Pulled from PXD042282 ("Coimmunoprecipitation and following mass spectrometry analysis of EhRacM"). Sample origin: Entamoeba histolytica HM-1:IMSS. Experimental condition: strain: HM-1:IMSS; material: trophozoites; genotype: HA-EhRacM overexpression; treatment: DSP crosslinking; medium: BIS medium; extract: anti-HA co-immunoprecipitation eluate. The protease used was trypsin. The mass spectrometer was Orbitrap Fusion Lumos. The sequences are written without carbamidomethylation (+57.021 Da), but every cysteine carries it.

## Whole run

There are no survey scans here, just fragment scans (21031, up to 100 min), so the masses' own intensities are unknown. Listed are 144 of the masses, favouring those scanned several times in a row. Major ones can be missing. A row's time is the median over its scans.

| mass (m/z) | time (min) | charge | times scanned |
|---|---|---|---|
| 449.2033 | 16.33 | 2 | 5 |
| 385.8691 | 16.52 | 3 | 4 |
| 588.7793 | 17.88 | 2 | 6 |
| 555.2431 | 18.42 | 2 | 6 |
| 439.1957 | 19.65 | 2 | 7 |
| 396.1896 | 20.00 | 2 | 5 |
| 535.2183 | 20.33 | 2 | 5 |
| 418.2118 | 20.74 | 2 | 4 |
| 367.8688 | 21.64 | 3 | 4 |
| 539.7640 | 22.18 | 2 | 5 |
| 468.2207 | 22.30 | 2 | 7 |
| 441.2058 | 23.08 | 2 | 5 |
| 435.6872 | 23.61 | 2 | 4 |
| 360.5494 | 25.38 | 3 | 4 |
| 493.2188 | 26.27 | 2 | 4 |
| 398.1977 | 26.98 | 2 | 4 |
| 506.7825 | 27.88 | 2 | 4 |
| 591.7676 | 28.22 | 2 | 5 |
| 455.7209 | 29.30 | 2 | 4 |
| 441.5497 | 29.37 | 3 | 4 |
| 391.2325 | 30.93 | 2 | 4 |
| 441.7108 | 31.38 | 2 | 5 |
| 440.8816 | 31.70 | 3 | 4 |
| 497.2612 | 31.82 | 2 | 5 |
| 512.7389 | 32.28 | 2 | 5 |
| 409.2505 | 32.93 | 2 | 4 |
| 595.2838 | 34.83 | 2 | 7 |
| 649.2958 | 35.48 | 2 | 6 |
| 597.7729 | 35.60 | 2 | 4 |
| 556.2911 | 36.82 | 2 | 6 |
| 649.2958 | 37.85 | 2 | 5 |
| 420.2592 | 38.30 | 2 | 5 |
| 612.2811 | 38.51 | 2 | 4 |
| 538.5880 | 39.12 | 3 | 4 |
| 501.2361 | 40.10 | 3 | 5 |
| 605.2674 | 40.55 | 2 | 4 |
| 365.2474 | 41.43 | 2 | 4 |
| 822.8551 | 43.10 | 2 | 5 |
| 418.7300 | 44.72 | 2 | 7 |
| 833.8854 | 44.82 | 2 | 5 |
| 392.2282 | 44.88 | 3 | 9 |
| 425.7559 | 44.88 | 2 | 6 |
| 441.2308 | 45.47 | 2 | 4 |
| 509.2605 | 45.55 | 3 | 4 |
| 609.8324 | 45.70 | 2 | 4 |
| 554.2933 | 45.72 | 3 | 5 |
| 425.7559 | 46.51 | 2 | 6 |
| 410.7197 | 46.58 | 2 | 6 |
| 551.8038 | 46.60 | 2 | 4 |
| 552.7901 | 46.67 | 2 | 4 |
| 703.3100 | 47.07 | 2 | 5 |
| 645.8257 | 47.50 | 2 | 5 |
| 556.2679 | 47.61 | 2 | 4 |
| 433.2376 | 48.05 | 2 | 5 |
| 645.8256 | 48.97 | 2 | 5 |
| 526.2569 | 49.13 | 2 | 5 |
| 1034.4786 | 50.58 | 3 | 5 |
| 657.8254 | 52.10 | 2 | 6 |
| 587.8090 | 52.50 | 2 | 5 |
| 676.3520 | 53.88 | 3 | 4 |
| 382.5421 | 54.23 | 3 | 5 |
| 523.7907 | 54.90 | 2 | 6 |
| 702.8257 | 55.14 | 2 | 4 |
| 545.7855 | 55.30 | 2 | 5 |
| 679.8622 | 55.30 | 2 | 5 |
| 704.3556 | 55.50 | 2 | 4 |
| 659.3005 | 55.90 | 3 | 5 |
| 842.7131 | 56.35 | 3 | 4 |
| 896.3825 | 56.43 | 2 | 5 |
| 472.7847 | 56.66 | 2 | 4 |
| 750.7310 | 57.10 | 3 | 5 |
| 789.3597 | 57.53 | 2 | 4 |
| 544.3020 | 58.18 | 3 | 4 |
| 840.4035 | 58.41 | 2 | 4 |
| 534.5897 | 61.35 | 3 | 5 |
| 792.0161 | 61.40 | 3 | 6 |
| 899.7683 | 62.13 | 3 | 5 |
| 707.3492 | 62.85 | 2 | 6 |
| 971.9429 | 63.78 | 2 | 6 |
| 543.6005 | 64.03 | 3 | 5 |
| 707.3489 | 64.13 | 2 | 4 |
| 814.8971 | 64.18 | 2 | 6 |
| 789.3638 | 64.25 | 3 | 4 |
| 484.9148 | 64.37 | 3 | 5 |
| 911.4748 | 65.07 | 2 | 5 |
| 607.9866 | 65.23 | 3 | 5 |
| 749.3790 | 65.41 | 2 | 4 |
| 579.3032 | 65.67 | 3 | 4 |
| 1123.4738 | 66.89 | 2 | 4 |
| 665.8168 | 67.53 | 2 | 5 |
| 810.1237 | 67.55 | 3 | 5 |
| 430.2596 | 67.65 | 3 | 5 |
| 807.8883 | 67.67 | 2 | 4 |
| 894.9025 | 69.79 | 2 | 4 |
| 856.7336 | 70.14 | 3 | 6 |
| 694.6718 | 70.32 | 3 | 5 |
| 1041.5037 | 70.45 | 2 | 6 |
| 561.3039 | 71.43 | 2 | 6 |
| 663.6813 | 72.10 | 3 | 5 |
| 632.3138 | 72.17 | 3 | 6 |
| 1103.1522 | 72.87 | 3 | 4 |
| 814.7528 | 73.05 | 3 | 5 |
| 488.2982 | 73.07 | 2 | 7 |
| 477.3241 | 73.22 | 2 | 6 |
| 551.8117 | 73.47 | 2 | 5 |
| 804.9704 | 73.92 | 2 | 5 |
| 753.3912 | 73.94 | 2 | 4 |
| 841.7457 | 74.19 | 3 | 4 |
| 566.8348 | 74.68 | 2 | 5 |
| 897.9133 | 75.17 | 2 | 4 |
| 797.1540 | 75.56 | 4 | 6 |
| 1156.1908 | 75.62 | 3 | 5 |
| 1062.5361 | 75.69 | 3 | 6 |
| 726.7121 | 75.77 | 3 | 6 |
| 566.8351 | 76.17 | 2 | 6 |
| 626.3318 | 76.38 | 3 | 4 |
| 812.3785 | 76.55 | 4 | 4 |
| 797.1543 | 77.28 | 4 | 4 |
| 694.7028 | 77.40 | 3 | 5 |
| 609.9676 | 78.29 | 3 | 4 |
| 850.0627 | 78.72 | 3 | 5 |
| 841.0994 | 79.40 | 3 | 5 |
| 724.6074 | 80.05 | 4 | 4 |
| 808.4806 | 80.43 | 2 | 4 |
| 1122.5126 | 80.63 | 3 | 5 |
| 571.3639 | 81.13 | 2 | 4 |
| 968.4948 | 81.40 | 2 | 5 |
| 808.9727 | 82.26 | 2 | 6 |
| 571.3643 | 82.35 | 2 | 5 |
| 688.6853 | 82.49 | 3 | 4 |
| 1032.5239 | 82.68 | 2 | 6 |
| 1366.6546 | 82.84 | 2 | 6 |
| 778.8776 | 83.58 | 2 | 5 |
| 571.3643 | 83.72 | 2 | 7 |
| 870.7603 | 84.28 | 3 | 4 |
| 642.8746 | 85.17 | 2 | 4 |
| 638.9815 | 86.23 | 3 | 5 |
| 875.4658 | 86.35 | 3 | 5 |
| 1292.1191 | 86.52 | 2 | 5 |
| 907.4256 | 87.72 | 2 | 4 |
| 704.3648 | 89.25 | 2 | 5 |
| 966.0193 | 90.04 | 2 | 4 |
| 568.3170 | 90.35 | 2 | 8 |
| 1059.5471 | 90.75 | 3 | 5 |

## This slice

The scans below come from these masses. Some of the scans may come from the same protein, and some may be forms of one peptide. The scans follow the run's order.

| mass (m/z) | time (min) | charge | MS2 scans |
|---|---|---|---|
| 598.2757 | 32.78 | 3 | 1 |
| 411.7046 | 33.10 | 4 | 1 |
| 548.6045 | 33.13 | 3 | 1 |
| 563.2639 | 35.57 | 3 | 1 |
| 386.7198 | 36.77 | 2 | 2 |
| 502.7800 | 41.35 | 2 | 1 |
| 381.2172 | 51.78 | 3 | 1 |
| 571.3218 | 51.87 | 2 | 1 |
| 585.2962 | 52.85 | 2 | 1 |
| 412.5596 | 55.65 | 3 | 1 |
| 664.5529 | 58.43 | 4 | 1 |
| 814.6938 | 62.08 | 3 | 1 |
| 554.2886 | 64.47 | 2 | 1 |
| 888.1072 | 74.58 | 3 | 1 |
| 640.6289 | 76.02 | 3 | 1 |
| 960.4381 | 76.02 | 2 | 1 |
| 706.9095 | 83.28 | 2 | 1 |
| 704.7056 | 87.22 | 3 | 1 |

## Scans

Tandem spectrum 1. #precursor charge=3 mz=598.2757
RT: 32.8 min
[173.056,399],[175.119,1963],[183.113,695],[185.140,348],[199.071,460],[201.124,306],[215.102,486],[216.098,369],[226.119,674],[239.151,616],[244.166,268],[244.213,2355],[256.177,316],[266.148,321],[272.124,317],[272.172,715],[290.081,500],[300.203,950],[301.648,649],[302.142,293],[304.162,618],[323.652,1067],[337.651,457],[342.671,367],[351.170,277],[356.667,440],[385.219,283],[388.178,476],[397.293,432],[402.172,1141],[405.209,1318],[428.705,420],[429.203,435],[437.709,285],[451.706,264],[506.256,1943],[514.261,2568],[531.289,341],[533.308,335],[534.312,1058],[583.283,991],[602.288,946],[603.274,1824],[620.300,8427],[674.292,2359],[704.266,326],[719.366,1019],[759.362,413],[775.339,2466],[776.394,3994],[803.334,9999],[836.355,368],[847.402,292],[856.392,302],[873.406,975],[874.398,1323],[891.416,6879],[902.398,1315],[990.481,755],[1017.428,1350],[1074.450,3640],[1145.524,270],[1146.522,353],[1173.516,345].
First choice: VREECEVDGVNTTER
Probability correct: 0.99
From: Methionine aminopeptidase 2 (EHI_126880, C4LWW4)
Peaks accounted for: {"803.33": "b6", "620.30": "y5", "891.42": "y8", "776.39": "y7", "1074.45": "b9", "514.26": "b4", "775.34": "a6", "674.29": "b5", "175.12": "y1", "506.26": "y4", "603.27": "y5-NH3", "1017.43": "b8", "405.21": "y3", "902.40": "b7", "402.17": "b6++", "719.37": "y6", "873.41": "y8-H2O", "602.29": "y5-H2O", "990.48": "y9", "301.65": "y5-H2O++", "304.16": "y2", "239.15": "b2-NH3", "290.08": "int EC", "215.10": "int VD", "388.18": "y3-NH3", "337.65": "b5++", "759.36": "y7-NH3", "173.06": "int DG", "216.10": "int NT", "1146.52": "a10 isotope", "1173.52": "b10", "272.12": "int VDG", "256.18": "b2", "302.14": "y5-NH3++", "385.22": "b3", "1145.52": "a10", "451.71": "b7++"}

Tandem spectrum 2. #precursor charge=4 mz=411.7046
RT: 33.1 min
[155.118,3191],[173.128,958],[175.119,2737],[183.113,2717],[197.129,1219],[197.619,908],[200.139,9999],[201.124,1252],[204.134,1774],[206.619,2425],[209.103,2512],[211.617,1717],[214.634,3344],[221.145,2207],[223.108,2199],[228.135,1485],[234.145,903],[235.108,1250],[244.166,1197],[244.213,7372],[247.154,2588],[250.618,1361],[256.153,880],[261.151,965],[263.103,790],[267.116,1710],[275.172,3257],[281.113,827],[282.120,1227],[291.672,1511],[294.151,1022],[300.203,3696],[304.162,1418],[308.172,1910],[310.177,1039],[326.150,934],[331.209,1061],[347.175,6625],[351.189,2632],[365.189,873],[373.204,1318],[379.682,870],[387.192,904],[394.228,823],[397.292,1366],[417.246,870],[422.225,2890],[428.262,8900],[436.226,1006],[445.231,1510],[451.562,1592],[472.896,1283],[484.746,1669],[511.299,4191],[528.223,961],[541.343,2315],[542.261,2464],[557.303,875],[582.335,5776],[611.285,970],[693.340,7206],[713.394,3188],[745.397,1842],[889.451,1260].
First choice: NLSGHM[+15.9949]VGSYAVHAGK
Probability correct: 0.99
From: Methionine aminopeptidase 2 (EHI_126880, C4LWW4)
Peaks accounted for: {"200.14": "a2", "582.34": "y6", "511.30": "y5", "275.17": "y3", "206.62": "y4++", "308.17": "int AVH", "745.40": "y7", "204.13": "y2", "291.67": "y6++", "445.23": "y9++", "228.14": "b2", "373.20": "y7++", "472.90": "y14+++", "889.45": "y9", "282.12": "int SGH", "436.23": "y9-H2O++", "256.15": "y5++"}
Another precursor seems to contribute: RGHAVGDIPGVR [z=3] - y1 175.12, y3 331.21, b3 351.19, b4 422.23, y4 428.26, y5 541.34, b7 693.34, y7 713.39

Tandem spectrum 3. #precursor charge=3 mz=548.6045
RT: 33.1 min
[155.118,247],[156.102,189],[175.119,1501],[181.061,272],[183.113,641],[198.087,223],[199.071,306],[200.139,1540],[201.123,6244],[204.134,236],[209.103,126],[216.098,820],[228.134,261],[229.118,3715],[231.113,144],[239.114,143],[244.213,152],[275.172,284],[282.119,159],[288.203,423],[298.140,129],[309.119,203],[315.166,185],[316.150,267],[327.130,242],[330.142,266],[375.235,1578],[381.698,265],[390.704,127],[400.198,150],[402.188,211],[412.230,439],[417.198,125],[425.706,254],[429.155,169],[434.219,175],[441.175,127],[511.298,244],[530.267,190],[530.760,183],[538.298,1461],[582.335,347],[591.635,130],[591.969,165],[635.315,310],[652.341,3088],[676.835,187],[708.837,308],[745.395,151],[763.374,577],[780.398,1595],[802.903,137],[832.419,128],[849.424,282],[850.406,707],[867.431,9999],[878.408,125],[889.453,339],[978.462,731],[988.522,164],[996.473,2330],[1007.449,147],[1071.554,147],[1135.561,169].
The same neutral mass as scan 2, in a different charge state and at about the same time. Shared peaks include that scan's b2, y2, y3, y5, y6, y7 and y9.
First choice: NLSGHM[+15.9949]VGSYAVHAGK
Probability correct: 0.90
From: Methionine aminopeptidase 2 (EHI_126880, C4LWW4)
Peaks accounted for: {"200.14": "a2", "412.23": "y4", "582.34": "y6", "889.45": "y9", "708.84": "y14++", "275.17": "y3", "228.13": "b2", "511.30": "y5", "204.13": "y2", "676.84": "y14-CH4SO++", "315.17": "b3", "1135.56": "y11", "988.52": "y10", "745.40": "y7", "1071.55": "y11-CH4SO", "298.14": "b3-NH3"}

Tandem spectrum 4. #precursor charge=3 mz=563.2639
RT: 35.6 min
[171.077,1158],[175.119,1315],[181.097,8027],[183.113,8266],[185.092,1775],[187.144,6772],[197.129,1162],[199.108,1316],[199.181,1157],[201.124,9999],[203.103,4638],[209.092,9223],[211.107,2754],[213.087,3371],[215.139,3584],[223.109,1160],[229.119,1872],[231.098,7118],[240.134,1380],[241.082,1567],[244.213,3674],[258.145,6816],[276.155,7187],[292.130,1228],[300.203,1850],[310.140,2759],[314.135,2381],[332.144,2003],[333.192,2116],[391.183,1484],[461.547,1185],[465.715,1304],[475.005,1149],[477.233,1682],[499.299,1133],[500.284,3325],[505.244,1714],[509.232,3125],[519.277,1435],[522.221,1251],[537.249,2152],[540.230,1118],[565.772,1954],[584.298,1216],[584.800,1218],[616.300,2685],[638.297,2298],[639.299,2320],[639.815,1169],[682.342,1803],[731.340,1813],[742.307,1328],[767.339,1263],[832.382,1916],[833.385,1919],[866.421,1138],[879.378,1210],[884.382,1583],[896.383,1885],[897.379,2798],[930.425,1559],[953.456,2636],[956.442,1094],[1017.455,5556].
First choice: EPTETLSTM[+15.9949]YKDEK
Probability correct: 0.99
From: Methionine aminopeptidase 2 (EHI_126880, C4LWW4)
Peaks accounted for: {"209.09": "b2-H2O", "276.16": "y2", "258.15": "y2-H2O", "1017.46": "y8", "509.23": "y8++", "310.14": "b3-H2O", "616.30": "y10++", "953.46": "y8-CH4SO", "314.14": "int TET-H2O", "332.14": "int TET", "565.77": "y9++", "731.34": "y12++", "682.34": "y5", "477.23": "y8-CH4SO++", "930.43": "y7", "391.18": "y3", "519.28": "y4", "199.11": "a2", "465.72": "y7++", "584.80": "y10-CH4SO++ isotope", "584.30": "y10-CH4SO++", "866.42": "y7-CH4SO", "540.23": "b5-H2O"}
Another precursor seems to contribute: EVEETGM[+15.9949]WK [z=2] - b2 229.12, y2 333.19, y4 537.25, y5 638.30, y6 767.34, y7 896.38

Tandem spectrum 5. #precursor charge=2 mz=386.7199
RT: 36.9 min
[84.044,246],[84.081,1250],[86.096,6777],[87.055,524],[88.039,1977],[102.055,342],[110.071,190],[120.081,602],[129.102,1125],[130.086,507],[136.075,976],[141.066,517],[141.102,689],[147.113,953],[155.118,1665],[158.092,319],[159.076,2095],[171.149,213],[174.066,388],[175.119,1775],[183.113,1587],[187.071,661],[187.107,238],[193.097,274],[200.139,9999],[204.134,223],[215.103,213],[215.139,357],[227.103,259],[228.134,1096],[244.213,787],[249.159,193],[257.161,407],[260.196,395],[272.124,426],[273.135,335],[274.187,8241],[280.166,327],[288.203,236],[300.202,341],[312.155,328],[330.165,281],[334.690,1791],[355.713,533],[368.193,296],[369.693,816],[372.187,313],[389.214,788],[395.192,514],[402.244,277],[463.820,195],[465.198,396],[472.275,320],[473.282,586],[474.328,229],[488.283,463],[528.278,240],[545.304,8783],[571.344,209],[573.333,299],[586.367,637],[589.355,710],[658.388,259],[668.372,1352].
First choice: NIGVDVR
Probability correct: 0.99
From: Methionine aminopeptidase 2 (EHI_126880, C4LWW4)
Peaks accounted for: {"200.14": "a2", "545.30": "y5", "274.19": "y2", "86.10": "imm. L/I", "88.04": "imm. D", "175.12": "y1", "228.13": "b2", "389.21": "y3", "87.06": "a1", "488.28": "y4", "272.12": "int GVD", "257.16": "a3", "158.09": "y1-NH3", "372.19": "y3-NH3", "658.39": "y6", "528.28": "y5-NH3", "187.11": "int VD-CO", "215.10": "int VD"}

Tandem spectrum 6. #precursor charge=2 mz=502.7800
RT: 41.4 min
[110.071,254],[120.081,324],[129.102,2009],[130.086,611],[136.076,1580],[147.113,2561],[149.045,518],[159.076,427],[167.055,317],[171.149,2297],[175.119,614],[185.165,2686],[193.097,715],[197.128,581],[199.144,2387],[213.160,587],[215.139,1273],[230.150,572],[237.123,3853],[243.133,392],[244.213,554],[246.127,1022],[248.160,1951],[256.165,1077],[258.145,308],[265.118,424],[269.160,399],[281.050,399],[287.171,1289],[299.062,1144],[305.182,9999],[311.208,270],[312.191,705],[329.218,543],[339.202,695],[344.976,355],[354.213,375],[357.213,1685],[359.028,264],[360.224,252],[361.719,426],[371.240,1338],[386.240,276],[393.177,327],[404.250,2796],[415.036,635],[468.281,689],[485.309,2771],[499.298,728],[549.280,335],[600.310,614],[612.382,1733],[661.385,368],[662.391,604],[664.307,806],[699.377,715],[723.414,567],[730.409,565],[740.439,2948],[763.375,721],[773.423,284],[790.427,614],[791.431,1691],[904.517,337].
First choice: TYQLQPVR
Probability correct: 0.99
From: Methionine aminopeptidase 2 (EHI_126880, C4LWW4)
Peaks accounted for: {"237.12": "a2", "740.44": "y6", "612.38": "y5", "136.08": "imm. Y", "371.24": "y3", "499.30": "y4", "339.20": "int LQP", "175.12": "y1", "723.41": "y6-NH3", "265.12": "b2", "354.21": "y3-NH3", "393.18": "b3"}

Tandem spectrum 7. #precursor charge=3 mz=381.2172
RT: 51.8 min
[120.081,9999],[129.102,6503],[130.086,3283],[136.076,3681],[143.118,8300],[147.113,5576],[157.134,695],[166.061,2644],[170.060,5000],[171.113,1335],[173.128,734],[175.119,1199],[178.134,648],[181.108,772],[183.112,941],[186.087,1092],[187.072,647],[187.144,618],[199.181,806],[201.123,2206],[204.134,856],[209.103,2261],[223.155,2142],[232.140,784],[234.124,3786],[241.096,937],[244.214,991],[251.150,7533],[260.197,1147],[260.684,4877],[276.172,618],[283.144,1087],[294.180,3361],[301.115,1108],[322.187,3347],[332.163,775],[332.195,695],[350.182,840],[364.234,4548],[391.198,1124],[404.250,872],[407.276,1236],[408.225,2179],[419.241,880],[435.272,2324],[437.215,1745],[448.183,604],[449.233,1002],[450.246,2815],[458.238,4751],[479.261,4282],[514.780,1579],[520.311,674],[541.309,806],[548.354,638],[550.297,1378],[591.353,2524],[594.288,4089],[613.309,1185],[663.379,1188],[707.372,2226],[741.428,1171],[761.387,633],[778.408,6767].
First choice: LLHALDANFK
Probability correct: 0.99
From: Methionine aminopeptidase 2 (EHI_126880, C4LWW4)
Peaks accounted for: {"120.08": "imm. F", "251.15": "int LH", "778.41": "y7", "129.10": "y1-H2O", "147.11": "y1", "458.24": "y8++", "364.23": "b3", "479.26": "y4", "594.29": "y5", "294.18": "y2", "322.19": "int LHA", "130.09": "y1-NH3", "435.27": "b4", "209.10": "int HA", "707.37": "y6", "408.23": "y3", "223.16": "int LH-CO", "437.22": "int HALD", "514.78": "y9++", "407.28": "a4", "663.38": "b6", "391.20": "y3-NH3", "301.12": "int DAN", "186.09": "int AN", "449.23": "y8-H2O++", "199.18": "a2", "181.11": "int HA-CO", "332.20": "b6++", "187.07": "int DA", "548.35": "b5", "761.39": "y7-NH3", "276.17": "y2-H2O", "448.18": "int DANF"}

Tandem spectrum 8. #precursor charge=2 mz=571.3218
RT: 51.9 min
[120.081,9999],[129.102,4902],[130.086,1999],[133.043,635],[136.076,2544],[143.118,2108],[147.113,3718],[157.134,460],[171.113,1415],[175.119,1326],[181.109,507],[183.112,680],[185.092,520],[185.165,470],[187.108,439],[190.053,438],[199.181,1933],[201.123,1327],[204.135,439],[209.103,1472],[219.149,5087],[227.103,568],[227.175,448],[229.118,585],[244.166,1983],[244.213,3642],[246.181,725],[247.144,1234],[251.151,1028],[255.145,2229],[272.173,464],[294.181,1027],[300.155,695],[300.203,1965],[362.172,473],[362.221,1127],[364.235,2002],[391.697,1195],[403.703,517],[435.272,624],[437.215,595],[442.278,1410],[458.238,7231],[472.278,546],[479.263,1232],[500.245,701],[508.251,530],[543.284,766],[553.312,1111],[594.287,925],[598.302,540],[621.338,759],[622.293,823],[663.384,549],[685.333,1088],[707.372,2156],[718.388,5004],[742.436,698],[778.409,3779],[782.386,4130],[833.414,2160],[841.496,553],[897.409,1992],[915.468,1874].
The same neutral mass as scan 7, in a different charge state and at about the same time. The peaks in common include scan 7's b6, y1, y2, y4, y5, y6, y7 and y8++.
First choice: LLHALDANFK
Probability correct: 0.99
From: Methionine aminopeptidase 2 (EHI_126880, C4LWW4)
Peaks accounted for: {"120.08": "imm. F", "458.24": "y8++", "129.10": "y1-H2O", "778.41": "y7", "147.11": "y1", "707.37": "y6", "364.24": "b3", "130.09": "y1-NH3", "199.18": "a2", "915.47": "y8", "479.26": "y4", "294.18": "y2", "594.29": "y5", "300.16": "int ALD", "435.27": "b4", "437.22": "int HALD", "663.38": "b6", "227.18": "b2"}
Another precursor seems to contribute: FVDPSYM[+15.9949]IR [z=2] - y1 175.12, b2 247.14, b3 362.17, y4 598.30, y5 685.33, y6 782.39, y7 897.41

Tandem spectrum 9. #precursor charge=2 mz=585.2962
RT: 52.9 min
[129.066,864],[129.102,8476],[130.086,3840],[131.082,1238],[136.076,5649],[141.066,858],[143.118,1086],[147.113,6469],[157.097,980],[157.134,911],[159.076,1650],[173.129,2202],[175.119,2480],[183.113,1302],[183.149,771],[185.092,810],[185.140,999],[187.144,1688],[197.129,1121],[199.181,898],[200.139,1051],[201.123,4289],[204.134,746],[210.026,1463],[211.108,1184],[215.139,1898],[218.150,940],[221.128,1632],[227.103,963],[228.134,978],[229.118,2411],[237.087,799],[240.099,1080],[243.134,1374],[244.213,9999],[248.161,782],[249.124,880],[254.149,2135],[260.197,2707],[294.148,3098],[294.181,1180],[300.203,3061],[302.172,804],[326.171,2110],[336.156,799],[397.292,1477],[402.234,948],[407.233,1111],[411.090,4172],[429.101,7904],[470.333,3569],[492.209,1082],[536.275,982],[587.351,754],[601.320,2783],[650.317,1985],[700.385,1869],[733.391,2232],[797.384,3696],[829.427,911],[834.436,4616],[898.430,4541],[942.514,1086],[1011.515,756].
First choice: ASITFNEIM[+15.9949]K
Probability correct: 0.99
From: Uncharacterized protein (EHI_155770, C4LWC6)
Peaks accounted for: {"129.10": "y1-H2O", "147.11": "y1", "834.44": "y7-CH4SO", "898.43": "y7", "130.09": "y1-NH3", "797.38": "y6", "294.15": "y2", "733.39": "y6-CH4SO", "254.15": "b3-H2O", "650.32": "y5", "159.08": "b2", "131.08": "a2", "407.23": "y3", "492.21": "int TFNE", "536.28": "y4", "141.07": "b2-H2O", "302.17": "int SIT", "1011.52": "y8"}

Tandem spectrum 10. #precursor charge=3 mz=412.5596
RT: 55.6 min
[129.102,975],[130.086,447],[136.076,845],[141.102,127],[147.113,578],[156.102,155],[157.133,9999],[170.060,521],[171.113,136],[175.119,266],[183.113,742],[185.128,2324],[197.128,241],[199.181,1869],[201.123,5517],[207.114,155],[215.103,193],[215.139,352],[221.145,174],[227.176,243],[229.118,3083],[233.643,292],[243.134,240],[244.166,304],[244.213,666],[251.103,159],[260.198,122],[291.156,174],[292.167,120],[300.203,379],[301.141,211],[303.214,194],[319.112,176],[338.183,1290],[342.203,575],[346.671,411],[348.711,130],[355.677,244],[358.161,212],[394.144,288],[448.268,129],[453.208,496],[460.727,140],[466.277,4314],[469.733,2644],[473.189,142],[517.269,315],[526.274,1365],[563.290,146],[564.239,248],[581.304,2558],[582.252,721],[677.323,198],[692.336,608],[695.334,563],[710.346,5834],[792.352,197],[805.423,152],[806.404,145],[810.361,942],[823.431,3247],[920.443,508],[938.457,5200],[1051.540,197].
First choice: ALIDIEDYRK
Probability correct: 0.99
From: Methionine aminopeptidase 2 (EHI_126880, C4LWW4)
Peaks accounted for: {"157.13": "a2", "710.35": "y5", "201.12": "int ID-CO", "938.46": "y7", "466.28": "y3", "823.43": "y6", "229.12": "int ID", "469.73": "y7++", "581.30": "y4", "185.13": "b2", "199.18": "int LI-CO", "526.27": "y8++", "129.10": "y1-H2O", "136.08": "imm. Y", "692.34": "y5-H2O", "147.11": "y1", "342.20": "int LID", "920.44": "y7-H2O", "130.09": "y1-NH3", "346.67": "y5-H2O++", "215.14": "int IE-CO", "517.27": "y8-H2O++", "233.64": "y3++", "564.24": "int EDYR", "355.68": "y5++", "227.18": "int LI", "243.13": "int IE", "358.16": "int DIE", "1051.54": "y8", "303.21": "y2", "291.16": "y4++", "805.42": "y6-H2O", "563.29": "y4-H2O", "806.40": "y6-NH3", "473.19": "int DIED", "460.73": "y7-H2O++", "448.27": "y3-H2O"}

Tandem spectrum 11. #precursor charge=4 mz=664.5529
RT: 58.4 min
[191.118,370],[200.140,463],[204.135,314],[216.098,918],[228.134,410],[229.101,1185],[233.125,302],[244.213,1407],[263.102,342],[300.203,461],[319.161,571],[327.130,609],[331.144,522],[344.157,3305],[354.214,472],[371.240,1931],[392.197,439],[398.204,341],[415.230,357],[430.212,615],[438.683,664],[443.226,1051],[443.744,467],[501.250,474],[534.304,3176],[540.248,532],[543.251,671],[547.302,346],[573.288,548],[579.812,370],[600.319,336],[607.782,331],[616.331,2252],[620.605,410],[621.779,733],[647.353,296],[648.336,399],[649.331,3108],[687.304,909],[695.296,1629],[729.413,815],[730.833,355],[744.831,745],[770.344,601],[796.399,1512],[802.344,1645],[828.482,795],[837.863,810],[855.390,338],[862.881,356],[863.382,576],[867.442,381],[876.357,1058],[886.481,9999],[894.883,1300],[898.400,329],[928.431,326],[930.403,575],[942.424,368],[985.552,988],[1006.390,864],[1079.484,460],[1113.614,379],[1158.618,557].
First choice: GRVDDSGPASHYM[+15.9949]VDANAFDYPVR
Probability correct: 0.99
From: Methionine aminopeptidase 2 (EHI_126880, C4LWW4)
Peaks accounted for: {"344.16": "b7++", "534.30": "y4", "649.33": "y5", "371.24": "y3", "802.34": "b15++", "695.30": "b13++", "796.40": "y6", "894.88": "b17++", "687.30": "b7", "837.86": "b16++", "744.83": "b14++", "621.78": "b12++", "543.25": "b5", "930.40": "b18++", "540.25": "b11++", "354.21": "y3-NH3", "1079.48": "b11", "620.61": "b18+++", "867.44": "y7", "942.42": "b10", "263.10": "int FD", "855.39": "b9"}

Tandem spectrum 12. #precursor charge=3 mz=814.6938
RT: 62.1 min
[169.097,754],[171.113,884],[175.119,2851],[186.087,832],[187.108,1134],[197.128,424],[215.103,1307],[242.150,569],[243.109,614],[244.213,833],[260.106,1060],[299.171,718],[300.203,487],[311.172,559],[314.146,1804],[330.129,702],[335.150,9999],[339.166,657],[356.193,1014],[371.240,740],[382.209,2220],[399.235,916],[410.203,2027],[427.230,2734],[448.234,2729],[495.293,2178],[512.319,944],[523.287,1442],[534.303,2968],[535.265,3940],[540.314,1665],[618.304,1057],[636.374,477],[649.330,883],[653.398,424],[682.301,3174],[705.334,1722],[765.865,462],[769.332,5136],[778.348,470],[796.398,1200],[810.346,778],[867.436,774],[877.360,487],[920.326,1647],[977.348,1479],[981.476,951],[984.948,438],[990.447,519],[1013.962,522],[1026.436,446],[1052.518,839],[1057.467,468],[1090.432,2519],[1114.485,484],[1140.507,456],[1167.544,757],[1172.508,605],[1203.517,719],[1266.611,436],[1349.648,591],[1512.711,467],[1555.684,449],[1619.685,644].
Compared with scan 11, this peptide measures about 213.12 Da lighter. Recurring here: scan 11's y3, y4, y5, y6 and y7. Moved by the same mass: scan 11's b5 to 330.13 (b3 here).
First choice: VDDSGPASHYM[+15.9949]VDANAFDYPVR
Probability correct: 0.99
From: Methionine aminopeptidase 2 (EHI_126880, C4LWW4)
Peaks accounted for: {"534.30": "y4", "175.12": "y1", "215.10": "b2", "796.40": "y6", "187.11": "a2", "981.48": "y8", "649.33": "y5", "1052.52": "y9", "867.44": "y7", "1167.54": "y10", "371.24": "y3", "330.13": "b3", "1349.65": "y12-CH4SO", "1114.49": "y20++", "1512.71": "y13-CH4SO", "984.95": "y17++", "1266.61": "y11"}

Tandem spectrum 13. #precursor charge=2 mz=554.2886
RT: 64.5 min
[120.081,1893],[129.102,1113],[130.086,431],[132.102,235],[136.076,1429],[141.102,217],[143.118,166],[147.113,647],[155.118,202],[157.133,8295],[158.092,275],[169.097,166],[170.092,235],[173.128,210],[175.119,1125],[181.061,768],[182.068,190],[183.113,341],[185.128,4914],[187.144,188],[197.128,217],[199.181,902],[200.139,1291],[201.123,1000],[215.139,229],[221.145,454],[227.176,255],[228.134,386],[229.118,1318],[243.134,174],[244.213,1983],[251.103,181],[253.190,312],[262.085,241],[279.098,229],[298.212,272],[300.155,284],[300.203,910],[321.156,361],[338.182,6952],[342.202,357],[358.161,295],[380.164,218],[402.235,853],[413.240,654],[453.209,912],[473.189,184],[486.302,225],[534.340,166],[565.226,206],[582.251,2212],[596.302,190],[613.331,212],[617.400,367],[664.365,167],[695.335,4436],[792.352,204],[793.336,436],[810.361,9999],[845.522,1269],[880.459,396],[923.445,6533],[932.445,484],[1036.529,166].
Compared with scan 10, this peptide measures about 128.09 Da lighter. The peaks in common include that scan's b2. Shifted by that mass: that scan's y2 to 175.12 (y1 here), y3 to 338.18 (y2 here), y4 to 453.21 (y3 here), y5 to 582.25 (y4 here), y6 to 695.34 (y5 here).
First choice: ALIDIEDYR
Probability correct: 0.99
From: Methionine aminopeptidase 2 (EHI_126880, C4LWW4)
Peaks accounted for: {"810.36": "y6", "157.13": "a2", "338.18": "y2", "923.45": "y7", "185.13": "b2", "695.34": "y5", "582.25": "y4", "136.08": "imm. Y", "229.12": "int ID", "175.12": "y1", "201.12": "int ID-CO", "453.21": "y3", "199.18": "int LI-CO", "413.24": "b4", "793.34": "y6-NH3", "321.16": "y2-NH3", "342.20": "int LID", "358.16": "int DIE", "158.09": "y1-NH3", "298.21": "b3", "227.18": "int LI", "215.14": "int IE-CO", "279.10": "int DY", "565.23": "y4-NH3", "792.35": "y6-H2O", "473.19": "int DIED", "251.10": "int DY-CO", "243.13": "int IE", "1036.53": "y8"}

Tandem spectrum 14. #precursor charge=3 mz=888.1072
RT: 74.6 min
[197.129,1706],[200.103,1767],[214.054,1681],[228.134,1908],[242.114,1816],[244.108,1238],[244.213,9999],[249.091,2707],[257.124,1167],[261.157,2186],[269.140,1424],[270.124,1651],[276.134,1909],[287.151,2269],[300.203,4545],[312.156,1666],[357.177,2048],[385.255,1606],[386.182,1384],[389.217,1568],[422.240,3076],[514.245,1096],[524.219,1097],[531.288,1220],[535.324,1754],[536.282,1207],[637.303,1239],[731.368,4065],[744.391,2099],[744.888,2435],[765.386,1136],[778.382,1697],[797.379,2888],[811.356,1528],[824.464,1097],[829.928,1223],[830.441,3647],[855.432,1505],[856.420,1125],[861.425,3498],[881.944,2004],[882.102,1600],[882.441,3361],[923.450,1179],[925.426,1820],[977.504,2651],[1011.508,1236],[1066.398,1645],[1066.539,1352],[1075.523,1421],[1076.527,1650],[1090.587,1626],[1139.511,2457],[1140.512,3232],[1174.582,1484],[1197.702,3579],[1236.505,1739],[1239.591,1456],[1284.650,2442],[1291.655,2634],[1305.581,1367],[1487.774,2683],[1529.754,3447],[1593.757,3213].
First choice: QWAQQWIKPGM[+15.9949]SDLFVAENIER
Probability correct: 0.90
From: Methionine aminopeptidase 2 (EHI_126880, C4LWW4)
Peaks accounted for: {"731.37": "y6", "830.44": "y7", "861.43": "y15++", "1529.75": "y14-CH4SO", "882.44": "precursor-H2O+++ isotope", "1593.76": "y14", "797.38": "y14++", "977.50": "y8", "287.15": "a2", "357.18": "int ENI", "1090.59": "y9", "882.10": "precursor-H2O+++", "811.36": "b6-NH3", "1174.58": "y20++", "386.18": "b3", "531.29": "y4", "923.45": "b7-H2O", "765.39": "y14-CH4SO++", "514.25": "b4"}

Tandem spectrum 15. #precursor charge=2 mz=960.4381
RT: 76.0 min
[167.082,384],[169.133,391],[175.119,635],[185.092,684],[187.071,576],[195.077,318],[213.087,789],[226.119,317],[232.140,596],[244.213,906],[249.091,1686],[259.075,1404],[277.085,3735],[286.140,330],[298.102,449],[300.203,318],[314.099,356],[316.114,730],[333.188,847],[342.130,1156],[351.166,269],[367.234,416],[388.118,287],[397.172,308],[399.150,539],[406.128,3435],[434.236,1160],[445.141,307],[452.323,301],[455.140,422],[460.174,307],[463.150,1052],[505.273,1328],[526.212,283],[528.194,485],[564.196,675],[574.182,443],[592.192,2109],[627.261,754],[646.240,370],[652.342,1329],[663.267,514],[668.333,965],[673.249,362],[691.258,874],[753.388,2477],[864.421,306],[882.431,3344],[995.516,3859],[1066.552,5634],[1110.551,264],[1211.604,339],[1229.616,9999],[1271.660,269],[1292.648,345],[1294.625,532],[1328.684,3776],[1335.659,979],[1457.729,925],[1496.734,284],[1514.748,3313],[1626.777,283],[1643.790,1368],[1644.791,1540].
First choice: M[+15.9949]EEGEVYALETFATTGR
Probability correct: 0.99
From: Methionine aminopeptidase 2 (EHI_126880, C4LWW4)
Peaks accounted for: {"1229.62": "y11", "1066.55": "y10", "995.52": "y9", "1328.68": "y12", "277.09": "b2", "406.13": "b3", "882.43": "y8", "1514.75": "y14", "753.39": "y7", "592.19": "b5", "249.09": "a2", "1644.79": "y15 isotope", "259.08": "b2-H2O", "1643.79": "y15", "652.34": "y6", "505.27": "y5", "434.24": "y4", "342.13": "b3-CH4SO", "463.15": "b4", "1457.73": "y13", "691.26": "b6", "333.19": "y3", "213.09": "b2-CH4SO", "627.26": "b6-CH4SO", "316.11": "int EEG", "564.20": "a5", "175.12": "y1", "232.14": "y2", "187.07": "int EG", "399.15": "b4-CH4SO", "663.27": "a6", "528.19": "b5-CH4SO", "298.10": "int EEG-H2O", "574.18": "b5-H2O", "673.25": "b6-H2O", "1211.60": "y11-H2O", "286.14": "int GEV", "445.14": "b4-H2O", "864.42": "y8-H2O", "388.12": "b3-H2O", "1496.73": "y14-H2O", "1626.78": "y15-NH3"}

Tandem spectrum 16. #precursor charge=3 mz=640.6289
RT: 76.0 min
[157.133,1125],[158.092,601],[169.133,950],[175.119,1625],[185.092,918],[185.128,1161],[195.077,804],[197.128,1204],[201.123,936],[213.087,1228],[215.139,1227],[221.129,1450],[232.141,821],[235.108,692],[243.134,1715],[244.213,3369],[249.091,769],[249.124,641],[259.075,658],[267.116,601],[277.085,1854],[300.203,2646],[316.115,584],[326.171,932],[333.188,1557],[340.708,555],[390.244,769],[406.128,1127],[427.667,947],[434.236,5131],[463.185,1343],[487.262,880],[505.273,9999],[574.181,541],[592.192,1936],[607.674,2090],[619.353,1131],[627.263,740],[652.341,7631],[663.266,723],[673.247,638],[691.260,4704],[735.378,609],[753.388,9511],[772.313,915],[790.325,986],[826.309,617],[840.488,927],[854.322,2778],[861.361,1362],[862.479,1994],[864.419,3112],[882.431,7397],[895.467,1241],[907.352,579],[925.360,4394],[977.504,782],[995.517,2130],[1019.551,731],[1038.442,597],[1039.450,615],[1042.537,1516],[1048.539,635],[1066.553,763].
Same neutral mass as scan 15, in a different charge state and at about the same time. Recurring here: scan 15's y3, y4, y5, y6, y7, y8, y9 and y10.
First choice: M[+15.9949]EEGEVYALETFATTGR
Probability correct: 0.99
From: Methionine aminopeptidase 2 (EHI_126880, C4LWW4)
Peaks accounted for: {"505.27": "y5", "753.39": "y7", "652.34": "y6", "882.43": "y8", "434.24": "y4", "691.26": "b6", "925.36": "b8", "864.42": "y8-H2O", "854.32": "b7", "995.52": "y9", "592.19": "b5", "277.09": "b2", "243.13": "int LE", "175.12": "y1", "333.19": "y3", "221.13": "int TF-CO", "861.36": "b8-CH4SO", "213.09": "b2-CH4SO", "215.14": "int LE-CO", "185.13": "int AL", "406.13": "b3", "157.13": "int AL-CO", "790.33": "b7-CH4SO", "487.26": "y5-H2O", "232.14": "y2", "977.50": "y9-H2O", "249.09": "a2", "1066.55": "y10", "627.26": "b6-CH4SO", "663.27": "a6", "235.11": "int YA", "259.08": "b2-H2O", "249.12": "int TF", "673.25": "b6-H2O", "1048.54": "y10-H2O", "1039.45": "b9 isotope", "735.38": "y7-H2O", "158.09": "y1-NH3", "1038.44": "b9", "316.12": "int EEG", "907.35": "b8-H2O", "574.18": "b5-H2O"}

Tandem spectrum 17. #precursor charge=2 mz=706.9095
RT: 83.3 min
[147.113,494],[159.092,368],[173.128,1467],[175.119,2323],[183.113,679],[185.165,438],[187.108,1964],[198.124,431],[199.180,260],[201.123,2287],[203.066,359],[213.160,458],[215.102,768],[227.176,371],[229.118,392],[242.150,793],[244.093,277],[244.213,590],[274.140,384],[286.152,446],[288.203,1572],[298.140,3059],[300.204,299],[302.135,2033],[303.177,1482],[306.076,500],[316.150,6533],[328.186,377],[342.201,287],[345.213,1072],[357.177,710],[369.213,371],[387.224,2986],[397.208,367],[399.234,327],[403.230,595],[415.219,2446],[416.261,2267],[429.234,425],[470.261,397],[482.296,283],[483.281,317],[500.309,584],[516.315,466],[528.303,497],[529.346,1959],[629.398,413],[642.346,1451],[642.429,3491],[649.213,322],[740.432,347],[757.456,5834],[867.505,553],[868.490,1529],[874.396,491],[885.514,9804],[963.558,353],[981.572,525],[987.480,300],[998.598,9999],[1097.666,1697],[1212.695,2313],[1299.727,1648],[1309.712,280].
First choice: LSDVLQDLLLQR
Probability correct: 0.99
From: Uncharacterized protein (EHI_155770, C4LWC6)
Peaks accounted for: {"998.60": "y8", "885.51": "y7", "316.15": "b3", "757.46": "y6", "642.43": "y5", "298.14": "b3-H2O", "387.22": "a4", "415.22": "b4", "175.12": "y1", "1212.70": "y10", "201.12": "b2", "416.26": "y3", "302.14": "int SDV", "187.11": "int DV-CO", "529.35": "y4", "1097.67": "y9", "1299.73": "y11", "868.49": "y7-NH3", "303.18": "y2", "173.13": "a2", "242.15": "int LQ", "215.10": "int DV", "357.18": "int LQD", "183.11": "b2-H2O", "500.31": "a5", "867.51": "y7-H2O", "981.57": "y8-NH3", "528.30": "b5", "213.16": "int VL", "286.15": "y2-NH3", "185.17": "int VL-CO", "470.26": "int LQDL", "229.12": "int DL", "328.19": "int DVL", "227.18": "int LL", "397.21": "b4-H2O", "203.07": "int SD", "740.43": "y6-NH3", "399.23": "y3-NH3", "342.20": "int DLL", "244.09": "int QD", "199.18": "int LL-CO"}

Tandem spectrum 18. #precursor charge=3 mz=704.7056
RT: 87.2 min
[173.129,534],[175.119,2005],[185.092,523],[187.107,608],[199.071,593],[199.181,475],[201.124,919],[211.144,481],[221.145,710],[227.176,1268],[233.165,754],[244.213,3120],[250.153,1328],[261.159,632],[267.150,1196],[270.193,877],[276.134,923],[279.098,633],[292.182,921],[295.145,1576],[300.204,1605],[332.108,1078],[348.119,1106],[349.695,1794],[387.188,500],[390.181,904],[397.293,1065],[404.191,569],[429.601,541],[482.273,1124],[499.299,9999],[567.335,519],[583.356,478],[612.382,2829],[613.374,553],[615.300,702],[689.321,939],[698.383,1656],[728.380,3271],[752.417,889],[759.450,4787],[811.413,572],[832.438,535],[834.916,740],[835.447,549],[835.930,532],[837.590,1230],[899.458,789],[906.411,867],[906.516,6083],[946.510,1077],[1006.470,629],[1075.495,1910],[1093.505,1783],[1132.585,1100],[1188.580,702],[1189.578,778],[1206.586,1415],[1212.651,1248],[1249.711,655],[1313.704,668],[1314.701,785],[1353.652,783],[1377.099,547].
First choice: KEEDLIYDSIFFIPLNR
Probability correct: 0.99
From: Uncharacterized protein (EHI_155770, C4LWC6)
Peaks accounted for: {"499.30": "y4", "906.52": "y7", "759.45": "y6", "728.38": "b6", "612.38": "y5", "175.12": "y1", "1075.50": "b9-H2O", "1093.51": "b9", "295.15": "int FF", "1206.59": "b10", "250.15": "y4++", "227.18": "int LI", "267.15": "int FF-CO", "482.27": "y4-NH3", "201.12": "int SI", "1353.65": "b11", "1189.58": "b10-H2O isotope", "233.17": "int IF-CO", "1188.58": "b10-H2O", "615.30": "b5", "279.10": "int YD", "261.16": "int IF", "1006.47": "b8", "173.13": "int SI-CO", "185.09": "b3-H2O++", "387.19": "b3", "211.14": "int IP", "199.18": "int LI-CO"}

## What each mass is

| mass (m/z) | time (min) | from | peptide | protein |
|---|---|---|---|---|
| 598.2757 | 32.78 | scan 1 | VREECEVDGVNTTER | Methionine aminopeptidase 2 (C4LWW4) |
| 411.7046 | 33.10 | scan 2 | NLSGHM[+15.9949]VGSYAVHAGK | Methionine aminopeptidase 2 (C4LWW4) |
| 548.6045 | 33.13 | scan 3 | NLSGHM[+15.9949]VGSYAVHAGK | Methionine aminopeptidase 2 (C4LWW4) |
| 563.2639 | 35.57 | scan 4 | EPTETLSTM[+15.9949]YKDEK | Methionine aminopeptidase 2 (C4LWW4) |
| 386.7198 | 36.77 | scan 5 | NIGVDVR | Methionine aminopeptidase 2 (C4LWW4) |
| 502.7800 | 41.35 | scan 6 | TYQLQPVR | Methionine aminopeptidase 2 (C4LWW4) |
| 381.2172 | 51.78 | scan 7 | LLHALDANFK | Methionine aminopeptidase 2 (C4LWW4) |
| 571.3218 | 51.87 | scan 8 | LLHALDANFK | Methionine aminopeptidase 2 (C4LWW4) |
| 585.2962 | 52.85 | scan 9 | ASITFNEIM[+15.9949]K | Uncharacterized protein (C4LWC6) |
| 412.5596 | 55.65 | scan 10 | ALIDIEDYRK | Methionine aminopeptidase 2 (C4LWW4) |
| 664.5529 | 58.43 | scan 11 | GRVDDSGPASHYM[+15.9949]VDANAFDYPVR | Methionine aminopeptidase 2 (C4LWW4) |
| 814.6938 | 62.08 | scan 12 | VDDSGPASHYM[+15.9949]VDANAFDYPVR | Methionine aminopeptidase 2 (C4LWW4) |
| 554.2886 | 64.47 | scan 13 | ALIDIEDYR | Methionine aminopeptidase 2 (C4LWW4) |
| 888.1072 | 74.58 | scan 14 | QWAQQWIKPGM[+15.9949]SDLFVAENIER | Methionine aminopeptidase 2 (C4LWW4) |
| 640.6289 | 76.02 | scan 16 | M[+15.9949]EEGEVYALETFATTGR | Methionine aminopeptidase 2 (C4LWW4) |
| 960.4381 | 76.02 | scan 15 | M[+15.9949]EEGEVYALETFATTGR | Methionine aminopeptidase 2 (C4LWW4) |
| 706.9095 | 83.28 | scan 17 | LSDVLQDLLLQR | Uncharacterized protein (C4LWC6) |
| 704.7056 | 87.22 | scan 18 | KEEDLIYDSIFFIPLNR | Uncharacterized protein (C4LWC6) |

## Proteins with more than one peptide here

- Scans 1, 2, 3, 4, 5, 6, 7, 8, 10, 11, 12, 13, 14, 15 and 16: 12 peptides of Methionine aminopeptidase 2 (EHI_126880, C4LWW4). These scans cover residues 50-63, 93-102, 112-133, 135-149, 225-231, 254-277, 290-330 and 337-346 of its 413 residues.
- Scans 9, 17 and 18: 3 peptides of Uncharacterized protein (EHI_155770, C4LWC6). These scans cover residues 107-116, 180-191 and 302-318 of its 706 residues.